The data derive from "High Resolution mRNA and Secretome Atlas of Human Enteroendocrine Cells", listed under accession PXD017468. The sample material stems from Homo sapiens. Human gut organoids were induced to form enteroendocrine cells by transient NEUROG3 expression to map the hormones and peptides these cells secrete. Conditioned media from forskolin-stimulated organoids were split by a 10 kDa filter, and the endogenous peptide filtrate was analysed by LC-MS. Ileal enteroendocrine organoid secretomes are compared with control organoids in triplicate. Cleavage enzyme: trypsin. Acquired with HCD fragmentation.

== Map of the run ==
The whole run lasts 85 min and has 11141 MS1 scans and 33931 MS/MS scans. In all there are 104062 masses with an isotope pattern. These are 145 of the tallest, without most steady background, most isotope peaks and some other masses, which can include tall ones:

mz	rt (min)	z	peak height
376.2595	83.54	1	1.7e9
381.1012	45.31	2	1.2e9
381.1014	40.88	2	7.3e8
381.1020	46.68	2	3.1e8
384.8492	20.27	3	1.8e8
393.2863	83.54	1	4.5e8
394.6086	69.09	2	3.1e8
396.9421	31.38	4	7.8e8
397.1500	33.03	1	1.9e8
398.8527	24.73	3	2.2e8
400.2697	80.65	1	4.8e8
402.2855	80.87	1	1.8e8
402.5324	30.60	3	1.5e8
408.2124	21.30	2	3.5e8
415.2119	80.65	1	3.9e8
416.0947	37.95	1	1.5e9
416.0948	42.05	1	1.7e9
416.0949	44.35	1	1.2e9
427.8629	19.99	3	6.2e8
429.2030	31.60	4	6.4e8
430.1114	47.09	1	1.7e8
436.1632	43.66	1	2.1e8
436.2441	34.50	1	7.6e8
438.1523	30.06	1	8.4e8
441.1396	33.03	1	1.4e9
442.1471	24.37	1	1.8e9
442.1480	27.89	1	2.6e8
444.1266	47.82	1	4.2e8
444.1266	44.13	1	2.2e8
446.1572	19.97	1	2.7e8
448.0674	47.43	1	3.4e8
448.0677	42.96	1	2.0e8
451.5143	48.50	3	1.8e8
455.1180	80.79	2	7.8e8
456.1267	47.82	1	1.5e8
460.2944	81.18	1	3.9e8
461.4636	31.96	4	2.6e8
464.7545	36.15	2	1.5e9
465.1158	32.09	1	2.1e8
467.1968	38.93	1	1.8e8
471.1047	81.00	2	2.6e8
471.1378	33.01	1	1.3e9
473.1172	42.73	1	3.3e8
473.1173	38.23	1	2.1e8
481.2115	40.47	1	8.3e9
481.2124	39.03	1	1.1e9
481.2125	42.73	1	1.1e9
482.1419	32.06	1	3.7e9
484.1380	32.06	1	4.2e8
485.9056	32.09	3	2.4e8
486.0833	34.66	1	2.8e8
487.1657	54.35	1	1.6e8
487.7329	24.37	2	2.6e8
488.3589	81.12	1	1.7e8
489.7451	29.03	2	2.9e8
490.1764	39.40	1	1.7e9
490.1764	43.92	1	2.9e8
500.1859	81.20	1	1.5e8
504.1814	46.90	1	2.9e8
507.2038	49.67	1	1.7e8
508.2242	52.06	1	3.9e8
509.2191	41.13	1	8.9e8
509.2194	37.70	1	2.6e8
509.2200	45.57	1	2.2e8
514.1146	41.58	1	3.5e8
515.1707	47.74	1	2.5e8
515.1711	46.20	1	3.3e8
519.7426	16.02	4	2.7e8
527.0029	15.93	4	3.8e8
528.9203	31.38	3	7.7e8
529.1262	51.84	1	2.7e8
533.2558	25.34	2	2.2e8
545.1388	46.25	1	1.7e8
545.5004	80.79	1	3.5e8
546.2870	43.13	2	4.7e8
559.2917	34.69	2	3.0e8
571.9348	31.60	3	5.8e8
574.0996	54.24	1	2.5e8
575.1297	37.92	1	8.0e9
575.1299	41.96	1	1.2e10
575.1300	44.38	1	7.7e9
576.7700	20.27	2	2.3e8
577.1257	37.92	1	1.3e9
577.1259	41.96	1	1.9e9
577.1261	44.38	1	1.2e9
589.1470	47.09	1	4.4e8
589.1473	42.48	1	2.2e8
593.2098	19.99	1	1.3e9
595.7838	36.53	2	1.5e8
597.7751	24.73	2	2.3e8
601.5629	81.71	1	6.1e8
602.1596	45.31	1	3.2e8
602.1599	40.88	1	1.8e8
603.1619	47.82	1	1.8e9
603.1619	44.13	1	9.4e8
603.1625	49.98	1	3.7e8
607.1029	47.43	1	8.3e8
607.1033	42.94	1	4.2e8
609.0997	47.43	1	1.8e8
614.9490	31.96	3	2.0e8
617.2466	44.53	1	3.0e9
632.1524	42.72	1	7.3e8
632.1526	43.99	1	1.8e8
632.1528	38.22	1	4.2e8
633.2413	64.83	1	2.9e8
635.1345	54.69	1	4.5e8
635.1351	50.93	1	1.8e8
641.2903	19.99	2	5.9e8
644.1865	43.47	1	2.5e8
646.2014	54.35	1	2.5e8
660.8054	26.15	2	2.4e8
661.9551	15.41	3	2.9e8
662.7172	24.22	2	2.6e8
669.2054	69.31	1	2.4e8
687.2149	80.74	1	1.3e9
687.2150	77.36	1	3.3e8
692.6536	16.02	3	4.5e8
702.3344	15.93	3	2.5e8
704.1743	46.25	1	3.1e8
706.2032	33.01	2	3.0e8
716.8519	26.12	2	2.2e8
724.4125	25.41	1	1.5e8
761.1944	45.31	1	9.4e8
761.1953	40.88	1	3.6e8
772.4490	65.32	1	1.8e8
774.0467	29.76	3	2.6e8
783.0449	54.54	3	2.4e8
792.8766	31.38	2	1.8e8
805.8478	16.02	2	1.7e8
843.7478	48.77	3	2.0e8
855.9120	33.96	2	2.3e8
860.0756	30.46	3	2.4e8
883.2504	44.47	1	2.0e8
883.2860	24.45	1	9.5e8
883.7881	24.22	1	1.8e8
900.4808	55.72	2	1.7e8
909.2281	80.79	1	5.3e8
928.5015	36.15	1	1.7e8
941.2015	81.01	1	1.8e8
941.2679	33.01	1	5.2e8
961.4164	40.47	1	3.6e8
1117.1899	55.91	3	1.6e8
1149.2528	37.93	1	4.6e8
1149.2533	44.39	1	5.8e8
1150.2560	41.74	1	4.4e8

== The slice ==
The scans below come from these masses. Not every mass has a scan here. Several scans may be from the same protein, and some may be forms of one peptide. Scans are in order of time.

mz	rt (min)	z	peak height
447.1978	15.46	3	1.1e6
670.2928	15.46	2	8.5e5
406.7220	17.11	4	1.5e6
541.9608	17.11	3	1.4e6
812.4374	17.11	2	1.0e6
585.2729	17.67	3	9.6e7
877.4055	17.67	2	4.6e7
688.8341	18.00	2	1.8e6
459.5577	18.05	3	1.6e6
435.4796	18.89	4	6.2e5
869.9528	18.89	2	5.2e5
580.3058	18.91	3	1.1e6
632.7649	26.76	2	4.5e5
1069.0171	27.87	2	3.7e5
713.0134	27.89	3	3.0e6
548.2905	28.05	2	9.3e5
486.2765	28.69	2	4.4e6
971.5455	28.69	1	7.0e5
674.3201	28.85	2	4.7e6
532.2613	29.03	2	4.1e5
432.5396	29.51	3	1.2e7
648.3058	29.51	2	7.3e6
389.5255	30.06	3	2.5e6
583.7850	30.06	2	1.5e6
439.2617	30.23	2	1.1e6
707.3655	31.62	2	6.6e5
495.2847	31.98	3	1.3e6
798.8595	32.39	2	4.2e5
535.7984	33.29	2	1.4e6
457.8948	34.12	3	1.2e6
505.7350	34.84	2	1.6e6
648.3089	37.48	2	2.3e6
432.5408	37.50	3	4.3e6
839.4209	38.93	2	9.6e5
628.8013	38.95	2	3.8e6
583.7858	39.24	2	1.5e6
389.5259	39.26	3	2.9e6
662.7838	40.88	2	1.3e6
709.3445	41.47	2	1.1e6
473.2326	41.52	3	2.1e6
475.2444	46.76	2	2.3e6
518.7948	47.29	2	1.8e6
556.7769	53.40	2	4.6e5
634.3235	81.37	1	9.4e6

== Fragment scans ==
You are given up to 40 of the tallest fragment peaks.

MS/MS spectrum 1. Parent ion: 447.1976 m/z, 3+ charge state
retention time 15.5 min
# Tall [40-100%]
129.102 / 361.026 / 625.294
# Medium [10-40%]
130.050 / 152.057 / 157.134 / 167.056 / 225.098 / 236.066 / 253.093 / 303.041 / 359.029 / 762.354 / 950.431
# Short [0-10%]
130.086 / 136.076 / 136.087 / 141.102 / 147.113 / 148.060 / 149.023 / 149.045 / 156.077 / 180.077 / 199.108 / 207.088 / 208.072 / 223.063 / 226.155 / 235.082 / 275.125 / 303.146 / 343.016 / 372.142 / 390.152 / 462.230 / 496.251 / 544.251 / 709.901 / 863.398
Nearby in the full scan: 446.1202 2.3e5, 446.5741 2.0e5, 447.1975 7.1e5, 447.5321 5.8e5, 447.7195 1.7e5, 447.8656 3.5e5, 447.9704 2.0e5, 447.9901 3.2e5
Hits:
#1 DHHSTHYRASE (almost certain)
Fragment ions: y1 148.060, y4 462.230, y5 625.294, y6 762.354, y7 863.398, y8 950.431, y9 2+ 544.251, b2 253.093, b3 390.152, y1-H2O 130.050, b2-H2O 235.082, b3-H2O 372.142, a2 225.098, immonium Y 136.076

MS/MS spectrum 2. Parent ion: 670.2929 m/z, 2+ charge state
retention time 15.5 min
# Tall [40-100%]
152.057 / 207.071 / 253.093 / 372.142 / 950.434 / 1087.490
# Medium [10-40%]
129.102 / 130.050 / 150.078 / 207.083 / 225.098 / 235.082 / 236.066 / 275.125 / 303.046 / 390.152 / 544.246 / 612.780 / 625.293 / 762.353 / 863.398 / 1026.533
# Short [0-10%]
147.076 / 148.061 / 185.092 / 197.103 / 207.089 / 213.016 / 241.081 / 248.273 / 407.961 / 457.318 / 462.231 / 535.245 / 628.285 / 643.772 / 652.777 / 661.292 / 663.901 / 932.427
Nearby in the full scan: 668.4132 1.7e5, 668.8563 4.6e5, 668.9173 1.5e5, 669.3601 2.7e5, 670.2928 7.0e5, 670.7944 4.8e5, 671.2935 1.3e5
The same neutral mass as scan 1, in a different charge state and at about the same time. The peaks in common include that scan's b3, y1, y4, y5, y6, y7, y8 and y9 2+.
Hits:
#1 DHHSTHYRASE (almost certain)
Fragment ions: y1 148.061, y4 462.231, y5 625.293, y6 762.353, y7 863.398, y8 950.434, y9 1087.490, y9 2+ 544.246, y10 2+ 612.780, b2 253.093, b3 390.152, y1-H2O 130.050, y8-H2O 932.427, y9-H2O 2+ 535.245, b2-H2O 235.082, b3-H2O 372.142, a2 225.098, precursor-H2O 2+ 661.292, int(HH) 275.125

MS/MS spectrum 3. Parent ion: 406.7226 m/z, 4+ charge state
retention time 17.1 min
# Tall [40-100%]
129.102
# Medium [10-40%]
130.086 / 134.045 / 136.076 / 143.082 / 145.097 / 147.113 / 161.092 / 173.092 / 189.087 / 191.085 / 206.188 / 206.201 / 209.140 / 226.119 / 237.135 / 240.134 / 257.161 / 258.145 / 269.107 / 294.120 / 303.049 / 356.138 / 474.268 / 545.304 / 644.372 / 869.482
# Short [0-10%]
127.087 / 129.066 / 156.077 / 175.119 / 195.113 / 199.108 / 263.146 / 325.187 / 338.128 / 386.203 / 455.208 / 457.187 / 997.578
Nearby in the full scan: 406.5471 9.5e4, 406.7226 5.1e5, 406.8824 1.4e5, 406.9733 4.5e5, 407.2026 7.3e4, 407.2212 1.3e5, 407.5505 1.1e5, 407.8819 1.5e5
Hits:
#1 ATSMHVKPQVAAQQK (almost certain)
Fragment ions: y1 147.113, y4 474.268, y5 545.304, y6 644.372, y8 869.482, y9 997.578, b2 173.092, y1-H2O 129.102, y1-NH3 130.086, y2-H2O 257.161, y2-NH3 258.145, y3-NH3 386.203, a2 145.097, int(PQV) 325.187, int(SMH-H2O) 338.128, int(SMH) 356.138, int(SMHV) 455.208, int(TSMH) 457.187

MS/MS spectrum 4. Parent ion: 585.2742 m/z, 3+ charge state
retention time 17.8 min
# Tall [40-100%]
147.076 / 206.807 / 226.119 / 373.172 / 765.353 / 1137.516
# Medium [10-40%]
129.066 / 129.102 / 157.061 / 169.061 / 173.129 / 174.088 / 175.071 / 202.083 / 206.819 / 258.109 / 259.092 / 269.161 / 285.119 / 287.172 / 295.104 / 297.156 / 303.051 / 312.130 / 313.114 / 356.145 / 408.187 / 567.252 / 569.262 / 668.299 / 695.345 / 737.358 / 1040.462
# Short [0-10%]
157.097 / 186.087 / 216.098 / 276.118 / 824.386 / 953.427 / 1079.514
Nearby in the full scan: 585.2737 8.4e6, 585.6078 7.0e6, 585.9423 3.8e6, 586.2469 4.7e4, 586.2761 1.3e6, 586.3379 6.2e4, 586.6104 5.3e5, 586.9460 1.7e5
Hits:
#1 SSQGGSLPSEEKGHPQE (almost certain)
Fragment ions: y2 276.118, y3 373.172, y5 567.252, y6 695.345, y7 824.386, y8 953.427, y9 1040.462, y10 1137.516, y10 2+ 569.262, b2 175.071, y2-H2O 258.109, y2-NH3 259.092, y3-NH3 356.145, b2-H2O 157.061, b3-H2O 285.119, a2 147.076, int(QG) 186.087, int(GGS) 202.083, int(SQ) 216.098, int(PQ) 226.119

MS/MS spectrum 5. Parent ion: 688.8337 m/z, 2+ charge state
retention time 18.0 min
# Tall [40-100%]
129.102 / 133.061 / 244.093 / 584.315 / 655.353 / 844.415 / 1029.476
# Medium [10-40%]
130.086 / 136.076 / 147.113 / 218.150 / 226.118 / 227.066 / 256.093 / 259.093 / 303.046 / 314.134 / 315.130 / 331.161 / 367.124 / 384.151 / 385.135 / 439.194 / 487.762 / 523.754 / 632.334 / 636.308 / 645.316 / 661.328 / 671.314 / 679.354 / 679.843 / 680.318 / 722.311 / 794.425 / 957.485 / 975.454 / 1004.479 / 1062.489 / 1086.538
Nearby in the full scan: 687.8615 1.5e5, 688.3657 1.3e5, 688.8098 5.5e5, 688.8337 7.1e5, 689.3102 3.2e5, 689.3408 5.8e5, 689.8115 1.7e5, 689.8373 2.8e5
Hits:
#1 GSEEYRAPRPQS (highly likely)
Fragment ions: y3 331.161, y5 584.315, y6 655.353, y8 2+ 487.762, b6 722.311, b9 2+ 523.754, b11 2+ 636.308, y3-NH3 314.134, y7-NH3 794.425, y8-NH3 957.485, y9-NH3 1086.538, b3-H2O 256.093, b4-H2O 385.135, b9-NH3 1029.476, precursor-NH3 2+ 680.318, immonium Y 136.076

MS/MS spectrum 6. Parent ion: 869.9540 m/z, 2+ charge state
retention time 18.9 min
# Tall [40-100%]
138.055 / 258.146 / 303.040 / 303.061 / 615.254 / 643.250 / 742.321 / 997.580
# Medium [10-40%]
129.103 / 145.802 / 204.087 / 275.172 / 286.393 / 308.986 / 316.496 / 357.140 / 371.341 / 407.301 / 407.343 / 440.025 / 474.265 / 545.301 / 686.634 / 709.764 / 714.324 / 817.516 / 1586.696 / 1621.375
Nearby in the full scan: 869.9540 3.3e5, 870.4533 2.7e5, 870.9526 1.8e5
Relative to scan 3, this peptide measures about 115.03 Da heavier. Shared peaks include scan 3's y4, y5 and y9.
Hits:
#1 DATSMHVKPQVAAQQK (highly likely)
Fragment ions: y2 275.172, y4 474.265, y5 545.301, y9 997.580, b6 643.250, b7 742.321, y1-H2O 129.103, y2-NH3 258.146, b4-H2O 357.140, a6 615.254, a7 714.324

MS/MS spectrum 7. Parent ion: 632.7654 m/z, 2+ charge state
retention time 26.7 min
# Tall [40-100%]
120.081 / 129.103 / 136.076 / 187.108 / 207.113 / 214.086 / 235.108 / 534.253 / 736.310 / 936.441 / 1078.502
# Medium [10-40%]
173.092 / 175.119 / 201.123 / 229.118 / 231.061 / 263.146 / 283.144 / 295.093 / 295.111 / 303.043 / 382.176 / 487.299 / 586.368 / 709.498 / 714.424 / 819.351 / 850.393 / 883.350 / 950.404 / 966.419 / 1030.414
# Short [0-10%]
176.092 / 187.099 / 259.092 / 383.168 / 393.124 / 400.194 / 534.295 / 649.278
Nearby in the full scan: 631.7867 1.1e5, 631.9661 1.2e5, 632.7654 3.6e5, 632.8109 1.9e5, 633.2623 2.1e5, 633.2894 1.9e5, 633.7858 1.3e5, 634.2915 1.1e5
Hits:
#1 AYFM(+15.99)SDTREE (almost certain)
Fragment ions: y4 534.253, y5 649.278, y6 736.310, y7 883.350, y8 1030.414, b2 235.108, b3 382.176, y2-H2O 259.092, y7-CH4SO 819.351, y8-CH4SO 966.419, a2 207.113, int(FM(+15.99)) 295.111, immonium F 120.081, immonium Y 136.076

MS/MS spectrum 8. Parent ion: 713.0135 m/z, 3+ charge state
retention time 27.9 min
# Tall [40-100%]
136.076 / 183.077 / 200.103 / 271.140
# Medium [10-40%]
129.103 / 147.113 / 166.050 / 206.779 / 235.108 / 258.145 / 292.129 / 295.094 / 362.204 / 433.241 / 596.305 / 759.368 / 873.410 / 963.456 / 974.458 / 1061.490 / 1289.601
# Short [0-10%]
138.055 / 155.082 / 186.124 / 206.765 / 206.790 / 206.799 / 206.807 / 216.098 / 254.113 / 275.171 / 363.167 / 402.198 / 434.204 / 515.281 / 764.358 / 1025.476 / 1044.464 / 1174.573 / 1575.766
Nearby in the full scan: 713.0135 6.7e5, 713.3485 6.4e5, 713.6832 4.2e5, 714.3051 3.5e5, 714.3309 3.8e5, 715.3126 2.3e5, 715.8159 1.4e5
Hits:
#1 AQAYQTGKDISTNYYASQK (almost certain)
Fragment ions: y1 147.113, y2 275.171, y3 362.204, y4 433.241, y5 596.305, y6 759.368, y7 873.410, y8 974.458, y9 1061.490, y10 1174.573, y11 1289.601, y14 1575.766, b2 200.103, b3 271.140, b4 434.204, b9 963.456, y1-H2O 129.103, y2-NH3 258.145, y9-NH3 1044.464, b2-NH3 183.077, b3-NH3 254.113, int(GK) 186.124, int(TN) 216.098, int(AY) 235.108, int(YQ) 292.129, int(QAY) 363.167, int(TGKD) 402.198, immonium Y 136.076

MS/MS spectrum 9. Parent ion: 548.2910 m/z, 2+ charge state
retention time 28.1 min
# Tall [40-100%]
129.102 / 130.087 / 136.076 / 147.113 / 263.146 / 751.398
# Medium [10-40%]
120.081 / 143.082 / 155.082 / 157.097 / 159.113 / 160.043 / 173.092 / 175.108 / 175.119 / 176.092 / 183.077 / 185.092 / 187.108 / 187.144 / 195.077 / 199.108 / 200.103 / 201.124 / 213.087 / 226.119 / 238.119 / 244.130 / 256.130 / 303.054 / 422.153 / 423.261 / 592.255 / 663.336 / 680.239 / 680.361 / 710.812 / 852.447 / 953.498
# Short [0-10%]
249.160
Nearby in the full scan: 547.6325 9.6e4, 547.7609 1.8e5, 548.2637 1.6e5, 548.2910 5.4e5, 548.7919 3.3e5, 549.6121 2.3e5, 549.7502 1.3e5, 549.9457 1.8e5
Hits:
#1 AATTAQEYLK (almost certain)
Fragment ions: y1 147.113, y3 423.261, y5 680.361, y6 751.398, y7 852.447, y8 953.498, b2 143.082, b3 244.130, y1-H2O 129.102, y1-NH3 130.087, y5-NH3 663.336, b3-H2O 226.119, int(AT-H2O) 155.082, int(AT) 173.092, int(AQ) 200.103, immonium Y 136.076

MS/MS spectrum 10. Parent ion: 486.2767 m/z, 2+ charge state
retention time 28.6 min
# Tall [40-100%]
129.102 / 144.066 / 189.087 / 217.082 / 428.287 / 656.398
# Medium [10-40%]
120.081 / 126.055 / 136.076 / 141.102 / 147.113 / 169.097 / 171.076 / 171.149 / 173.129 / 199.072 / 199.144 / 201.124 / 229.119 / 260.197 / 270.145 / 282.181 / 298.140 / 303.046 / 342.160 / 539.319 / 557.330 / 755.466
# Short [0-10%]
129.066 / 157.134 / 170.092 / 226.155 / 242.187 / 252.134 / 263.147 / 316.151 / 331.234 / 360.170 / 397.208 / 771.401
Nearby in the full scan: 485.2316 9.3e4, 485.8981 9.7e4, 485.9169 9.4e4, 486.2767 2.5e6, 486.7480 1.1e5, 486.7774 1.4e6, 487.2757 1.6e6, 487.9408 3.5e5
Hits:
#1 DTVVEPALK (almost certain)
Fragment ions: y1 147.113, y2 260.197, y3 331.234, y4 428.287, y5 557.330, y6 656.398, y7 755.466, b2 217.082, b3 316.151, y1-H2O 129.102, y2-H2O 242.187, y5-H2O 539.319, b2-H2O 199.072, b3-H2O 298.140, b4-H2O 397.208, a2 189.087, int(PA-CO) 141.102, int(PA) 169.097, int(VV-CO) 171.149, int(TV-CO) 173.129, int(VV) 199.144, int(TV) 201.124, int(VE) 229.119, int(PAL) 282.181

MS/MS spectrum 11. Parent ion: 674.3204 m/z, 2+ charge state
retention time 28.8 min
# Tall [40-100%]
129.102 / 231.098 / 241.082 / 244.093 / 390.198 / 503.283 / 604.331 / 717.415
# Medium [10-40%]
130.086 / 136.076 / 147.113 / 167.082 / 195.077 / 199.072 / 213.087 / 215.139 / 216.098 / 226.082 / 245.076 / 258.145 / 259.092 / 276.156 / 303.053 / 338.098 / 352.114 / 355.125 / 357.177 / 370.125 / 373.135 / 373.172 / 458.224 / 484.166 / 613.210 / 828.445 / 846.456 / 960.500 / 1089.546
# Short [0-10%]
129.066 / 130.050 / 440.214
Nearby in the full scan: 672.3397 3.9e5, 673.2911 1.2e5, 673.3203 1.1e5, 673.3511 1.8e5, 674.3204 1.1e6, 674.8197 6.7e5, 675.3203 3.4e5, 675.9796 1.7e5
Hits:
#1 EEENELTLNEK (almost certain)
Fragment ions: y1 147.113, y2 276.156, y3 390.198, y4 503.283, y5 604.331, y6 717.415, y7 846.456, y8 960.500, y9 1089.546, b2 259.092, y1-H2O 129.102, y1-NH3 130.086, y2-H2O 258.145, y3-NH3 373.172, y7-H2O 828.445, b2-H2O 241.082, b3-H2O 370.125, b4-H2O 484.166, b5-H2O 613.210, a2 231.098, int(LT) 215.139, int(EN-CO) 216.098, int(EN-H2O) 226.082, int(EN) 244.093, int(EEN-H2O) 355.125, int(NEL) 357.177, int(EEN) 373.135, int(NELT) 458.224

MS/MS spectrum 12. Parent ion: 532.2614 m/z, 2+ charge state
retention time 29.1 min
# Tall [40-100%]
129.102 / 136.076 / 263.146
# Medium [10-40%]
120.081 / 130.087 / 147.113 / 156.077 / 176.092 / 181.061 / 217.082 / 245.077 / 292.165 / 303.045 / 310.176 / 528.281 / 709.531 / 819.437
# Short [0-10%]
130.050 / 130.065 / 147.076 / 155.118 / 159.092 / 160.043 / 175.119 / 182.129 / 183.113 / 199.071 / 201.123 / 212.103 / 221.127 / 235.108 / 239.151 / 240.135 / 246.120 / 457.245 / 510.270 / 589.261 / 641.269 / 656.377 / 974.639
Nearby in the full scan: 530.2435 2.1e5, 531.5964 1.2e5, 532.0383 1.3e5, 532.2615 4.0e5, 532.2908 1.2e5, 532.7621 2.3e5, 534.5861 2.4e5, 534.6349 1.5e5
Hits:
#1 DEYKAFYK (almost certain)
Fragment ions: y1 147.113, y2 310.176, y3 457.245, y4 528.281, y5 656.377, y6 819.437, b2 245.077, y1-H2O 129.102, y1-NH3 130.087, y2-H2O 292.165, y4-H2O 510.270, b5-H2O 589.261, a2 217.082, immonium F 120.081, immonium Y 136.076

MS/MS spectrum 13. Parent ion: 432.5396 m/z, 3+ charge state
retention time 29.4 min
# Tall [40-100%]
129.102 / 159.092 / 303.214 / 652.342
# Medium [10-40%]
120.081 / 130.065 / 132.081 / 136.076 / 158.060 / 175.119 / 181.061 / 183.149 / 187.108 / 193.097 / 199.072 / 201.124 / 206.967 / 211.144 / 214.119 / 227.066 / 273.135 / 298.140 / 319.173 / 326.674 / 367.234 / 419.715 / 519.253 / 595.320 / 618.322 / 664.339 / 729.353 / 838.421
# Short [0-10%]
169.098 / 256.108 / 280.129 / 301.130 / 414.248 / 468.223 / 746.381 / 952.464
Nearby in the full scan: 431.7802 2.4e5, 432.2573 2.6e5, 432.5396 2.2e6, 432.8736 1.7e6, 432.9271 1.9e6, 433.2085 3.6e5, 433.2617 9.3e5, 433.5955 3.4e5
Hits:
#1 EDVNWGYEKR (almost certain)
Fragment ions: y1 175.119, y2 303.214, y4 595.320, y5 652.342, y5 2+ 326.674, y6 838.421, y6 2+ 419.715, y7 952.464, y3-H2O 414.248, y7-NH3 2+ 468.223, b2-H2O 227.066, int(VN) 214.119, int(NW-CO) 273.135, int(NW) 301.130, immonium Y 136.076, immonium W 159.092

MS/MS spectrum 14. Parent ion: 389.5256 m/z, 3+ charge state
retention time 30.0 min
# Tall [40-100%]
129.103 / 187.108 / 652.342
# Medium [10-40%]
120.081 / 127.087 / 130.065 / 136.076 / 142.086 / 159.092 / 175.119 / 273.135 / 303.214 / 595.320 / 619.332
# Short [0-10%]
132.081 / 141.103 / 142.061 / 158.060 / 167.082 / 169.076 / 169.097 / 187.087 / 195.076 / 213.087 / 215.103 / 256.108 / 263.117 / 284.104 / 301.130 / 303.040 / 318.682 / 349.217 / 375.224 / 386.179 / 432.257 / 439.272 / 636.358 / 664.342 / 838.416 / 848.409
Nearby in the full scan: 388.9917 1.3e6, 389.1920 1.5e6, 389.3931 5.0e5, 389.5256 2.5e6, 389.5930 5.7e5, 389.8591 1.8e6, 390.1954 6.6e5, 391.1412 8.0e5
Compared with scan 13, this peptide measures about 129.04 Da lighter. Recurring here: that scan's y1, y2, y4, y5 and y6.
Hits:
#1 DVNWGYEKR (almost certain)
Fragment ions: y1 175.119, y2 303.214, y3 432.257, y4 595.320, y5 652.342, y6 838.416, b2 215.103, a2 187.108, int(NW-CO) 273.135, int(NW) 301.130, immonium Y 136.076, immonium W 159.092

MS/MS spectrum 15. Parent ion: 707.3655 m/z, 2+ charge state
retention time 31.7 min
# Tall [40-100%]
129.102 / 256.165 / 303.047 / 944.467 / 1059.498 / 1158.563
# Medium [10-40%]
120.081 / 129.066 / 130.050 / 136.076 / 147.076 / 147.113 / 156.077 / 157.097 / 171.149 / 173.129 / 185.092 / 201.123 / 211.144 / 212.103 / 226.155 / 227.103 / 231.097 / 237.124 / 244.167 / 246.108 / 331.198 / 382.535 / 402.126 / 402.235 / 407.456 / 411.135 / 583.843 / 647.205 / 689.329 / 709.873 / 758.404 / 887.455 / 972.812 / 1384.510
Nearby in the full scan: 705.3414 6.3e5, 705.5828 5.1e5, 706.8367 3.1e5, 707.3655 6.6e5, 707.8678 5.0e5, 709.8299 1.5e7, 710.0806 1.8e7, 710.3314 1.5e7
Hits:
#1 VGVVDGENELASPK (almost certain)
Fragment ions: y1 147.113, y2 244.167, y3 331.198, y4 402.235, y7 758.404, y8 887.455, y9 944.467, y10 1059.498, y11 1158.563, b2 157.097, b3 256.165, y2-H2O 226.155, a2 129.102, int(SP) 185.092

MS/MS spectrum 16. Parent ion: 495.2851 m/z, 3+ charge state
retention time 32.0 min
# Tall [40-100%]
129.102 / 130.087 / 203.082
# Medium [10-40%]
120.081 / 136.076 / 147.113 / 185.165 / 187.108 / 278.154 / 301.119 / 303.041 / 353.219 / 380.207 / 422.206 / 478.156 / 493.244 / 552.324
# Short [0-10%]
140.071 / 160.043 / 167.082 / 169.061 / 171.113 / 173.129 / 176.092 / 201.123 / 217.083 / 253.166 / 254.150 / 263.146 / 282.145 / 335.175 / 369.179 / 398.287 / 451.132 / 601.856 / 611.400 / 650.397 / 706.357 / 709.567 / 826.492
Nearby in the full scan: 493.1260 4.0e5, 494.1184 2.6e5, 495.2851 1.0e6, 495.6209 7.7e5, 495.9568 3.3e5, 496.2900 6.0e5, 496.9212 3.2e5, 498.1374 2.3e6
Hits:
#1 (-17.03)-QGLVIRKGGVASGMK (almost certain)
Fragment ions: y1 147.113, y2 278.154, y3 335.175, y4 422.206, y5 493.244, y8 706.357, y11 2+ 552.324, y12 2+ 601.856, b2 169.061, b3 282.145, b6 650.397, y1-H2O 129.102, y1-NH3 130.087, a3 254.150, int(IRK) 398.287

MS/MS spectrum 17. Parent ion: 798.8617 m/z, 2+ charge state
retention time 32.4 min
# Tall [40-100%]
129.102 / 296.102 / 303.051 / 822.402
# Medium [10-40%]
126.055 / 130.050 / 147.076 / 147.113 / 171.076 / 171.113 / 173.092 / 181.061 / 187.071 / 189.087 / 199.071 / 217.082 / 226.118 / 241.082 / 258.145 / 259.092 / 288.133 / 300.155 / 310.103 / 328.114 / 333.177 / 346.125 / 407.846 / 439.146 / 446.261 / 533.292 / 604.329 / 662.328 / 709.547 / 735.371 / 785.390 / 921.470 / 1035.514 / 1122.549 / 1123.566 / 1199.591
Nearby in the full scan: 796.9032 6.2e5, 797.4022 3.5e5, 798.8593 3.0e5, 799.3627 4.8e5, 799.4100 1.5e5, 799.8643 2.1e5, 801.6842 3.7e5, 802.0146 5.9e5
Hits:
#1 ESEESNVSMASLGEK (almost certain)
Fragment ions: y1 147.113, y3 333.177, y4 446.261, y5 533.292, y6 604.329, y7 735.371, y8 822.402, y9 921.470, y10 1035.514, y11 1122.549, b2 217.082, b3 346.125, y1-H2O 129.102, y2-H2O 258.145, b2-H2O 199.071, b3-H2O 328.114, a2 189.087, int(LGE) 300.155

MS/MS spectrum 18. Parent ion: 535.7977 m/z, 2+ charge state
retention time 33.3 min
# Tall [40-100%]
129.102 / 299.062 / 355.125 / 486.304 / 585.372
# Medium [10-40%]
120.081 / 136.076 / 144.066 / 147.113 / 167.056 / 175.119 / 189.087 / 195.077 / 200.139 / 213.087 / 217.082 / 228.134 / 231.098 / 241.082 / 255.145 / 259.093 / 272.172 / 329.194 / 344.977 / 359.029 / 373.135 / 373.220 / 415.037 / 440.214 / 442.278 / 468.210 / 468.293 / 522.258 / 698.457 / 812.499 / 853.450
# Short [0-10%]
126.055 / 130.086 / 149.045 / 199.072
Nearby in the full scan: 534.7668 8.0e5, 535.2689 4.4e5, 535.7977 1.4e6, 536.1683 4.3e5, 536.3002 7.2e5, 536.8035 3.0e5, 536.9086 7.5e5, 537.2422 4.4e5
Hits:
#1 EENLVITPR (almost certain)
Fragment ions: y1 175.119, y2 272.172, y3 373.220, y4 486.304, y5 585.372, y6 698.457, y7 812.499, b2 259.093, b3 373.135, y2-NH3 255.145, y4-H2O 468.293, b2-H2O 241.082, b3-H2O 355.125, b4-H2O 468.210, a2 231.098, int(NL-CO) 200.139, int(NL) 228.134

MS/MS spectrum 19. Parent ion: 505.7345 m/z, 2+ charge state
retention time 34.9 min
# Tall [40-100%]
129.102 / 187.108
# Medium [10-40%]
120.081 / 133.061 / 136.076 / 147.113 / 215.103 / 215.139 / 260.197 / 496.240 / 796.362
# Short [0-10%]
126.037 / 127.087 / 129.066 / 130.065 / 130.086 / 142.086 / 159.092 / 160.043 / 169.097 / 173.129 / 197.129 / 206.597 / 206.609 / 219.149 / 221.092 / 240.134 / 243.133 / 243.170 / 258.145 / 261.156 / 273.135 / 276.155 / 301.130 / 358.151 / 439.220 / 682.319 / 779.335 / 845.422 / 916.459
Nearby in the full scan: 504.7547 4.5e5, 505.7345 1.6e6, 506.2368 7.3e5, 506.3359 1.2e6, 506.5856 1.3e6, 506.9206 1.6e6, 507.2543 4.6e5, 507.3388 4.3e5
Relative to scan 14, this peptide measures about 156.10 Da lighter. The peaks in common include scan 14's b2. Moved by the same mass: scan 14's y2 to 147.113 (y1 here), y3 to 276.155 (y2 here), y4 to 439.220 (y3 here), y5 to 496.240 (y4 here), y6 to 682.319 (y5 here).
Hits:
#1 DVNWGYEK (almost certain)
Fragment ions: y1 147.113, y2 276.155, y3 439.220, y4 496.240, y5 682.319, y6 796.362, b2 215.103, y1-H2O 129.102, y1-NH3 130.086, y2-H2O 258.145, y6-NH3 779.335, a2 187.108, int(GY) 221.092, int(NW-CO) 273.135, int(NW) 301.130, int(NWG) 358.151, immonium Y 136.076, immonium W 159.092

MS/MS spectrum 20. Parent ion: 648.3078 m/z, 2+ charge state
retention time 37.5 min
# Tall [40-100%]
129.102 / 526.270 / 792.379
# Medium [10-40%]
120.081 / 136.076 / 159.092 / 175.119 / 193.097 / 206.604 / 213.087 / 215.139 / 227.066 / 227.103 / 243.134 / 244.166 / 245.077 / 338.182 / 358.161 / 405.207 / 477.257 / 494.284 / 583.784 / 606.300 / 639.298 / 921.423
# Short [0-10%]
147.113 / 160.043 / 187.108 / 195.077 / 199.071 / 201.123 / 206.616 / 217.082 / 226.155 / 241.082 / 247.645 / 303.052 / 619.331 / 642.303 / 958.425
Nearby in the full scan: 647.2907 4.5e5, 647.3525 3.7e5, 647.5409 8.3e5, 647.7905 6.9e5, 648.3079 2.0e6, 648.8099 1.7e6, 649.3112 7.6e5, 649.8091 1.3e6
Hits:
#1 EDLEWERYR (almost certain)
Fragment ions: y1 175.119, y2 338.182, y3 494.284, y5 2+ 405.207, y7 2+ 526.270, y8 2+ 583.784, b2 245.077, b3 358.161, b7 958.425, y3-NH3 477.257, y4-NH3 606.300, y5-NH3 792.379, y6-NH3 921.423, b2-H2O 227.066, a2 217.082, precursor-H2O 2+ 639.298, int(LE-CO) 215.139, int(LE) 243.134, immonium Y 136.076, immonium W 159.092

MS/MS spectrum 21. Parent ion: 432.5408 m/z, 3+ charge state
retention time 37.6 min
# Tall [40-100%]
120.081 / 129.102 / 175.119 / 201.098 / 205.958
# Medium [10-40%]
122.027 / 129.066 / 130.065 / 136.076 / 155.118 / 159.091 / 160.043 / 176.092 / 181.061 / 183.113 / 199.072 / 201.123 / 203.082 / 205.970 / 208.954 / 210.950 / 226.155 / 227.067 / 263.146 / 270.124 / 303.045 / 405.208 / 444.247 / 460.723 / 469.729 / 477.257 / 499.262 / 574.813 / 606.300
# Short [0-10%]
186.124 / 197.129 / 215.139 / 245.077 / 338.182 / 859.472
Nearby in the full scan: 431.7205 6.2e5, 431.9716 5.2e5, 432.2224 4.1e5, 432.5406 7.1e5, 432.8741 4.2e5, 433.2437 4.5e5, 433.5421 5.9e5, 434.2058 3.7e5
Same neutral mass as scan 20, at another charge and at about the same time. Shared peaks include scan 20's b2, y1, y2 and y5 2+.
Hits:
#1 EDLEWERYR (almost certain)
Fragment ions: y1 175.119, y2 338.182, y5 2+ 405.208, y6 2+ 469.729, b2 245.077, y3-NH3 477.257, y4-NH3 606.300, y6-H2O 2+ 460.723, b2-H2O 227.067, immonium Y 136.076, immonium W 159.091

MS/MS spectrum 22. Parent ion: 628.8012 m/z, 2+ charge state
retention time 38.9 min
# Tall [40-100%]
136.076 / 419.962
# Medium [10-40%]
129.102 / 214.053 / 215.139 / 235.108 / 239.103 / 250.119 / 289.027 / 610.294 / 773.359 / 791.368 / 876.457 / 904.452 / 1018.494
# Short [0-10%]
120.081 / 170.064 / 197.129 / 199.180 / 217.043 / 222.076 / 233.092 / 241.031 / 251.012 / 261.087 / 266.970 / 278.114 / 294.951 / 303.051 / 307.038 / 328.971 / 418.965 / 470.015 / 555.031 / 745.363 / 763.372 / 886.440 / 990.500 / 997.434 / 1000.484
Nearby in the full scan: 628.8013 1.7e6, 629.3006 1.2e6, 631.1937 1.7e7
Hits:
#1 ELDRNYLNYG (highly likely)
Fragment ions: y2 239.103, b6 791.368, b7 904.452, b8 1018.494, y8-NH3 997.434, b5-H2O 610.294, b6-H2O 773.359, b7-H2O 886.440, b8-H2O 1000.484, a2 215.139, a6 763.372, a7 876.457, a8 990.500, int(NY-CO) 250.119, int(NY) 278.114, immonium Y 136.076

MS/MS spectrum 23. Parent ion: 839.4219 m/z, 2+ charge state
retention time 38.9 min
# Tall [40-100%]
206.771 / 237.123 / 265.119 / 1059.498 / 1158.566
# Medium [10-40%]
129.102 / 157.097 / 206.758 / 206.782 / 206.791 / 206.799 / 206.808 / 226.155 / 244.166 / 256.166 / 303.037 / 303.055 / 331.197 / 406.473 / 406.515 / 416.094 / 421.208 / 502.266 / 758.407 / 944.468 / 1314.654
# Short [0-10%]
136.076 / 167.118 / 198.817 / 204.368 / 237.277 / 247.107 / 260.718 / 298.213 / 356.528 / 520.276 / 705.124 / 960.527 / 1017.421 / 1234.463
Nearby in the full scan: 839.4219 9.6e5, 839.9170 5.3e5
Relative to scan 15, the neutral mass is about 264.11 Da heavier. The peaks in common include that scan's y2, y3, y7, y9, y10 and y11. Shifted by that mass: scan 15's b2 to 421.208 (b4 here), b3 to 520.276 (b5 here).
Hits:
#1 TYVGVVDGENELASPK (almost certain)
Fragment ions: y2 244.166, y3 331.197, y7 758.407, y9 944.468, y10 1059.498, y11 1158.566, y13 1314.654, b2 265.119, b4 421.208, b5 520.276, y1-H2O 129.102, y2-H2O 226.155, b2-H2O 247.107, b5-H2O 502.266, a2 237.123, int(VG) 157.097, int(VGV) 256.166, immonium Y 136.076

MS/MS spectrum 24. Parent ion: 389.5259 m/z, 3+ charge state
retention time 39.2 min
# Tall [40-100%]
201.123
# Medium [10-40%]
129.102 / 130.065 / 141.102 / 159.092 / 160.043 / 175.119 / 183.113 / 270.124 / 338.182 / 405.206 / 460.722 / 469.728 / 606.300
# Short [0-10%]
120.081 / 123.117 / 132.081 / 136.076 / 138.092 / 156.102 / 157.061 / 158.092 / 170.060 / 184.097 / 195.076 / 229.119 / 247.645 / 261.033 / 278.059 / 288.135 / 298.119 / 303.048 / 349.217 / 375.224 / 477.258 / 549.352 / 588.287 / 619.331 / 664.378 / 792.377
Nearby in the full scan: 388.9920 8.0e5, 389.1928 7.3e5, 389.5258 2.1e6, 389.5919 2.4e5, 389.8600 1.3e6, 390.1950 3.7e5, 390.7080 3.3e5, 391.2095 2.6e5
Against scan 21, this peptide measures about 129.04 Da lighter. Shared peaks include scan 21's y1, y2, y5 2+ and y6 2+.
Hits:
#1 DLEWERYR (almost certain)
Fragment ions: y1 175.119, y2 338.182, y3 2+ 247.645, y5 2+ 405.206, y6 2+ 469.728, b2 229.119, y1-NH3 158.092, y3-NH3 477.258, y4-NH3 606.300, y5-NH3 792.377, y6-H2O 2+ 460.722, a2 201.123, immonium Y 136.076, immonium W 159.092

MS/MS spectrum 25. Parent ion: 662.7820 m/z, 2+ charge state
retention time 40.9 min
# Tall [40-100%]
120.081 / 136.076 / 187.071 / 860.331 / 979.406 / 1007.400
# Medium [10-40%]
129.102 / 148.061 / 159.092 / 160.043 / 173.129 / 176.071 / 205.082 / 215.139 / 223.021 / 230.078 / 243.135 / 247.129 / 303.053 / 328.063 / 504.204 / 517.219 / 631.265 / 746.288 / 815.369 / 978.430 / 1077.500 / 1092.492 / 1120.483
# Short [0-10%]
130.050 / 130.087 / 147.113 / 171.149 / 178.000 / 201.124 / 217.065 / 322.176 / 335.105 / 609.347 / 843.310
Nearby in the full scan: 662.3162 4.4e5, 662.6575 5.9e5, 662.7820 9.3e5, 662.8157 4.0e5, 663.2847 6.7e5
Hits:
#1 RDNMNDNFLEG (almost certain)
Fragment ions: y2 205.082, b4 517.219, b5 631.265, b6 746.288, b7 860.331, b8 1007.400, b8 2+ 504.204, b9 1120.483, y2-H2O 187.071, b7-NH3 843.310, a8 979.406, a9 1092.492, int(LE-CO) 215.139, int(DN) 230.078, int(LE) 243.135, immonium F 120.081

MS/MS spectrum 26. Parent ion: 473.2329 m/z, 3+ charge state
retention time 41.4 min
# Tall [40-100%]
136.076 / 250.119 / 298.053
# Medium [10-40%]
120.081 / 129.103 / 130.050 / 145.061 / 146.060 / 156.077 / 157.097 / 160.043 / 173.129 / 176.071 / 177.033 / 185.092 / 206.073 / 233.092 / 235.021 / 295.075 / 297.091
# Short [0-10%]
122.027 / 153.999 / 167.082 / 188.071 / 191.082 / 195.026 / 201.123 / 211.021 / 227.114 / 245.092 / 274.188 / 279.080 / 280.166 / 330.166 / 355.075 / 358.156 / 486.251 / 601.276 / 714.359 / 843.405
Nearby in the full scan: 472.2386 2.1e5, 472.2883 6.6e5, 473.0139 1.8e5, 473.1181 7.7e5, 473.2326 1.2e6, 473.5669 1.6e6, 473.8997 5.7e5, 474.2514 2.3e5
Hits:
#1 NYPSLELDKMAH (almost certain)
Fragment ions: y1 156.077, y2 227.114, y3 358.156, y4 486.251, y5 601.276, y6 714.359, y7 843.405, a2 250.119, int(SLE) 330.166, immonium Y 136.076

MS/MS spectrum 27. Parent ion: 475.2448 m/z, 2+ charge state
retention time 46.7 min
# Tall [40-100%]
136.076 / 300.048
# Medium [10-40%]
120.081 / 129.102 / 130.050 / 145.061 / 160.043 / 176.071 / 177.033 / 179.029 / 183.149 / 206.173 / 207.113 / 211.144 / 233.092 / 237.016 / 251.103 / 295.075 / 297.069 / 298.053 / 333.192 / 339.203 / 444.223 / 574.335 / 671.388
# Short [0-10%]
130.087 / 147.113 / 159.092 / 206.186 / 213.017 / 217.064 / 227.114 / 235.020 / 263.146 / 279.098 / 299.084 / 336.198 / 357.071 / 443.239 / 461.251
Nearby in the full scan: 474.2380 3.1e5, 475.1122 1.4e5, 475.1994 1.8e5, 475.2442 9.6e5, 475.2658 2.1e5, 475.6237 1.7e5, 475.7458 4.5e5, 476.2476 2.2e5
Hits:
#1 YDPLQWK (almost certain)
Fragment ions: y1 147.113, y2 333.192, y3 461.251, y4 574.335, y5 671.388, y5 2+ 336.198, b2 279.098, y1-H2O 129.102, y1-NH3 130.087, y3-H2O 443.239, y3-NH3 444.223, a2 251.103, int(PLQ) 339.203, immonium Y 136.076, immonium W 159.092

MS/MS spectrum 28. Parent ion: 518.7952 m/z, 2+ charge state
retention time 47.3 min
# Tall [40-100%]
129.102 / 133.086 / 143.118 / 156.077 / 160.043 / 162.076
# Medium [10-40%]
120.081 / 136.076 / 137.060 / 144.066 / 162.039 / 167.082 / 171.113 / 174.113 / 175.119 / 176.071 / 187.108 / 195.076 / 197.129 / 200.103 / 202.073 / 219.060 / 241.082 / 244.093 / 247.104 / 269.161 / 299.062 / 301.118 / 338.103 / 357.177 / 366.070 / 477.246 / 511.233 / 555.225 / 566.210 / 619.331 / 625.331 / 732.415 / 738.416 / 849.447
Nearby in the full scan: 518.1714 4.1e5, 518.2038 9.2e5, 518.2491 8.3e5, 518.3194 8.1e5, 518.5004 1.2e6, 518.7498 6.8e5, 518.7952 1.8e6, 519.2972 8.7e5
Hits:
#1 VAQLDQLLH (almost certain)
Fragment ions: y1 156.077, y2 269.161, y5 625.331, y6 738.416, b2 171.113, y7-NH3 849.447, a2 143.118, int(QLD) 357.177

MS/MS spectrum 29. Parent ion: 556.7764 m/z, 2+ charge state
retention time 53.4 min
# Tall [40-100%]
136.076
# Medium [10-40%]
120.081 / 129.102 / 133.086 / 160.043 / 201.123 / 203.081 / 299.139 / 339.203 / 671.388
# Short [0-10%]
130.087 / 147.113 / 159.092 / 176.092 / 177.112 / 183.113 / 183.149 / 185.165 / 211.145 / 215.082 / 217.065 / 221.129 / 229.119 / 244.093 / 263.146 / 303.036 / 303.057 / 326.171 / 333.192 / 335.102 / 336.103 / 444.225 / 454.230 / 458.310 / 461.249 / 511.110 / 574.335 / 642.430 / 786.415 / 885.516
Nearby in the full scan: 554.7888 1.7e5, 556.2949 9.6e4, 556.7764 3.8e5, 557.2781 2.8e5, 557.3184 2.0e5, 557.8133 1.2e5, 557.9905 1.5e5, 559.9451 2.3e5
Compared with scan 27, the neutral mass is about 163.06 Da heavier. Recurring here: scan 27's y1, y2, y3, y4 and y5.
Hits:
#1 YYDPLQWK (almost certain)
Fragment ions: y1 147.113, y2 333.192, y3 461.249, y4 574.335, y5 671.388, y6 786.415, y1-H2O 129.102, y1-NH3 130.087, y3-NH3 444.225, a2 299.139, int(PL-CO) 183.149, int(PL) 211.145, int(DPL) 326.171, int(PLQ) 339.203, int(DPLQ) 454.230, immonium Y 136.076, immonium W 159.092

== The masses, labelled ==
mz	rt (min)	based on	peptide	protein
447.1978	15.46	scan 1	DHHSTHYRASE	CHGB
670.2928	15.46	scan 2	DHHSTHYRASE	CHGB
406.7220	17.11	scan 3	ATSMHVKPQVAAQQK	VIL1
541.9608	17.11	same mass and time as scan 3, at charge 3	ATSMHVKPQVAAQQK	VIL1
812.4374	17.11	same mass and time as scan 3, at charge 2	ATSMHVKPQVAAQQK	VIL1
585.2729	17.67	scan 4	SSQGGSLPSEEKGHPQE	CHGB
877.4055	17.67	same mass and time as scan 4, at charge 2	SSQGGSLPSEEKGHPQE	CHGB
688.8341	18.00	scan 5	GSEEYRAPRPQS	CHGB
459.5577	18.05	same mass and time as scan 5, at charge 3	GSEEYRAPRPQS	CHGB
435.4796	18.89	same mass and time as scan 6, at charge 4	DATSMHVKPQVAAQQK	VIL1
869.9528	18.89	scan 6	DATSMHVKPQVAAQQK	VIL1
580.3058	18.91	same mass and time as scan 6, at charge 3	DATSMHVKPQVAAQQK	VIL1
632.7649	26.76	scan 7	AYFM(+15.99)SDTREE	CHGB
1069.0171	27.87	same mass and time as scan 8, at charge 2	AQAYQTGKDISTNYYASQK	HSP90B1
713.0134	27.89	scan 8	AQAYQTGKDISTNYYASQK	HSP90B1
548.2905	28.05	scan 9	AATTAQEYLK	VIL1
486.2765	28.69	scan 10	DTVVEPALK	VIL1
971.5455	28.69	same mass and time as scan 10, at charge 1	DTVVEPALK	VIL1
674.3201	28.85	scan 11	EEENELTLNEK	CHGB
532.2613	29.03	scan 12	DEYKAFYK	HSP90B1
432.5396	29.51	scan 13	EDVNWGYEKR	CHGB
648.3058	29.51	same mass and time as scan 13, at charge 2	EDVNWGYEKR	CHGB
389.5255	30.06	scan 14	DVNWGYEKR	CHGB
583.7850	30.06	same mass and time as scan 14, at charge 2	DVNWGYEKR	CHGB
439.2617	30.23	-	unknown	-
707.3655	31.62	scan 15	VGVVDGENELASPK	VIL1
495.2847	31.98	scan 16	(-17.03)-QGLVIRKGGVASGMK	VIL1
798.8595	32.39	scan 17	ESEESNVSMASLGEK	CHGB
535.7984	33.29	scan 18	EENLVITPR	VIL1
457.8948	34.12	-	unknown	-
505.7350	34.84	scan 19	DVNWGYEK	CHGB
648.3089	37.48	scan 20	EDLEWERYR	CHGB
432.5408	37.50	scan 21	EDLEWERYR	CHGB
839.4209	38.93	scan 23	TYVGVVDGENELASPK	VIL1
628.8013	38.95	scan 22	ELDRNYLNYG	CHGB
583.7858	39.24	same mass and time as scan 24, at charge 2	DLEWERYR	CHGB
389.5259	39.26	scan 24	DLEWERYR	CHGB
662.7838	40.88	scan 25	RDNMNDNFLEG	CHGB
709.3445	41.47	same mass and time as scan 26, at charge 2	NYPSLELDKMAH	CHGB
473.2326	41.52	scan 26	NYPSLELDKMAH	CHGB
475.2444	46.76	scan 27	YDPLQWK	CHGB
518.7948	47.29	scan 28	VAQLDQLLH	CHGB
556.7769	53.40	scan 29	YYDPLQWK	CHGB
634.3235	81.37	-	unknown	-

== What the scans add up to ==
- Scans 1, 2, 4, 5, 7, 11, 13, 14, 17, 19, 20, 21, 22, 24, 25, 26, 27, 28 and 29: 17 peptides of Secretogranin-1 (CHGB, P05060). These scans cover residues 293-324, 326-336, 355-363, 366-377, 388-399, 428-437, 466-475, 525-532, 539-560, 578-587 and 604-612 of its 677 residues.
- Scans 3, 6, 9, 10, 15, 16, 18 and 23: 8 peptides of Villin-1 (VIL1, P09327). These scans cover residues 113-127, 206-221, 242-250, 376-391, 612-620 and 674-683 of its 827 residues.
- Scans 8 and 12: 2 peptides of Endoplasmin (HSP90B1, P14625). These scans cover residues 353-360 and 664-682 of its 803 residues.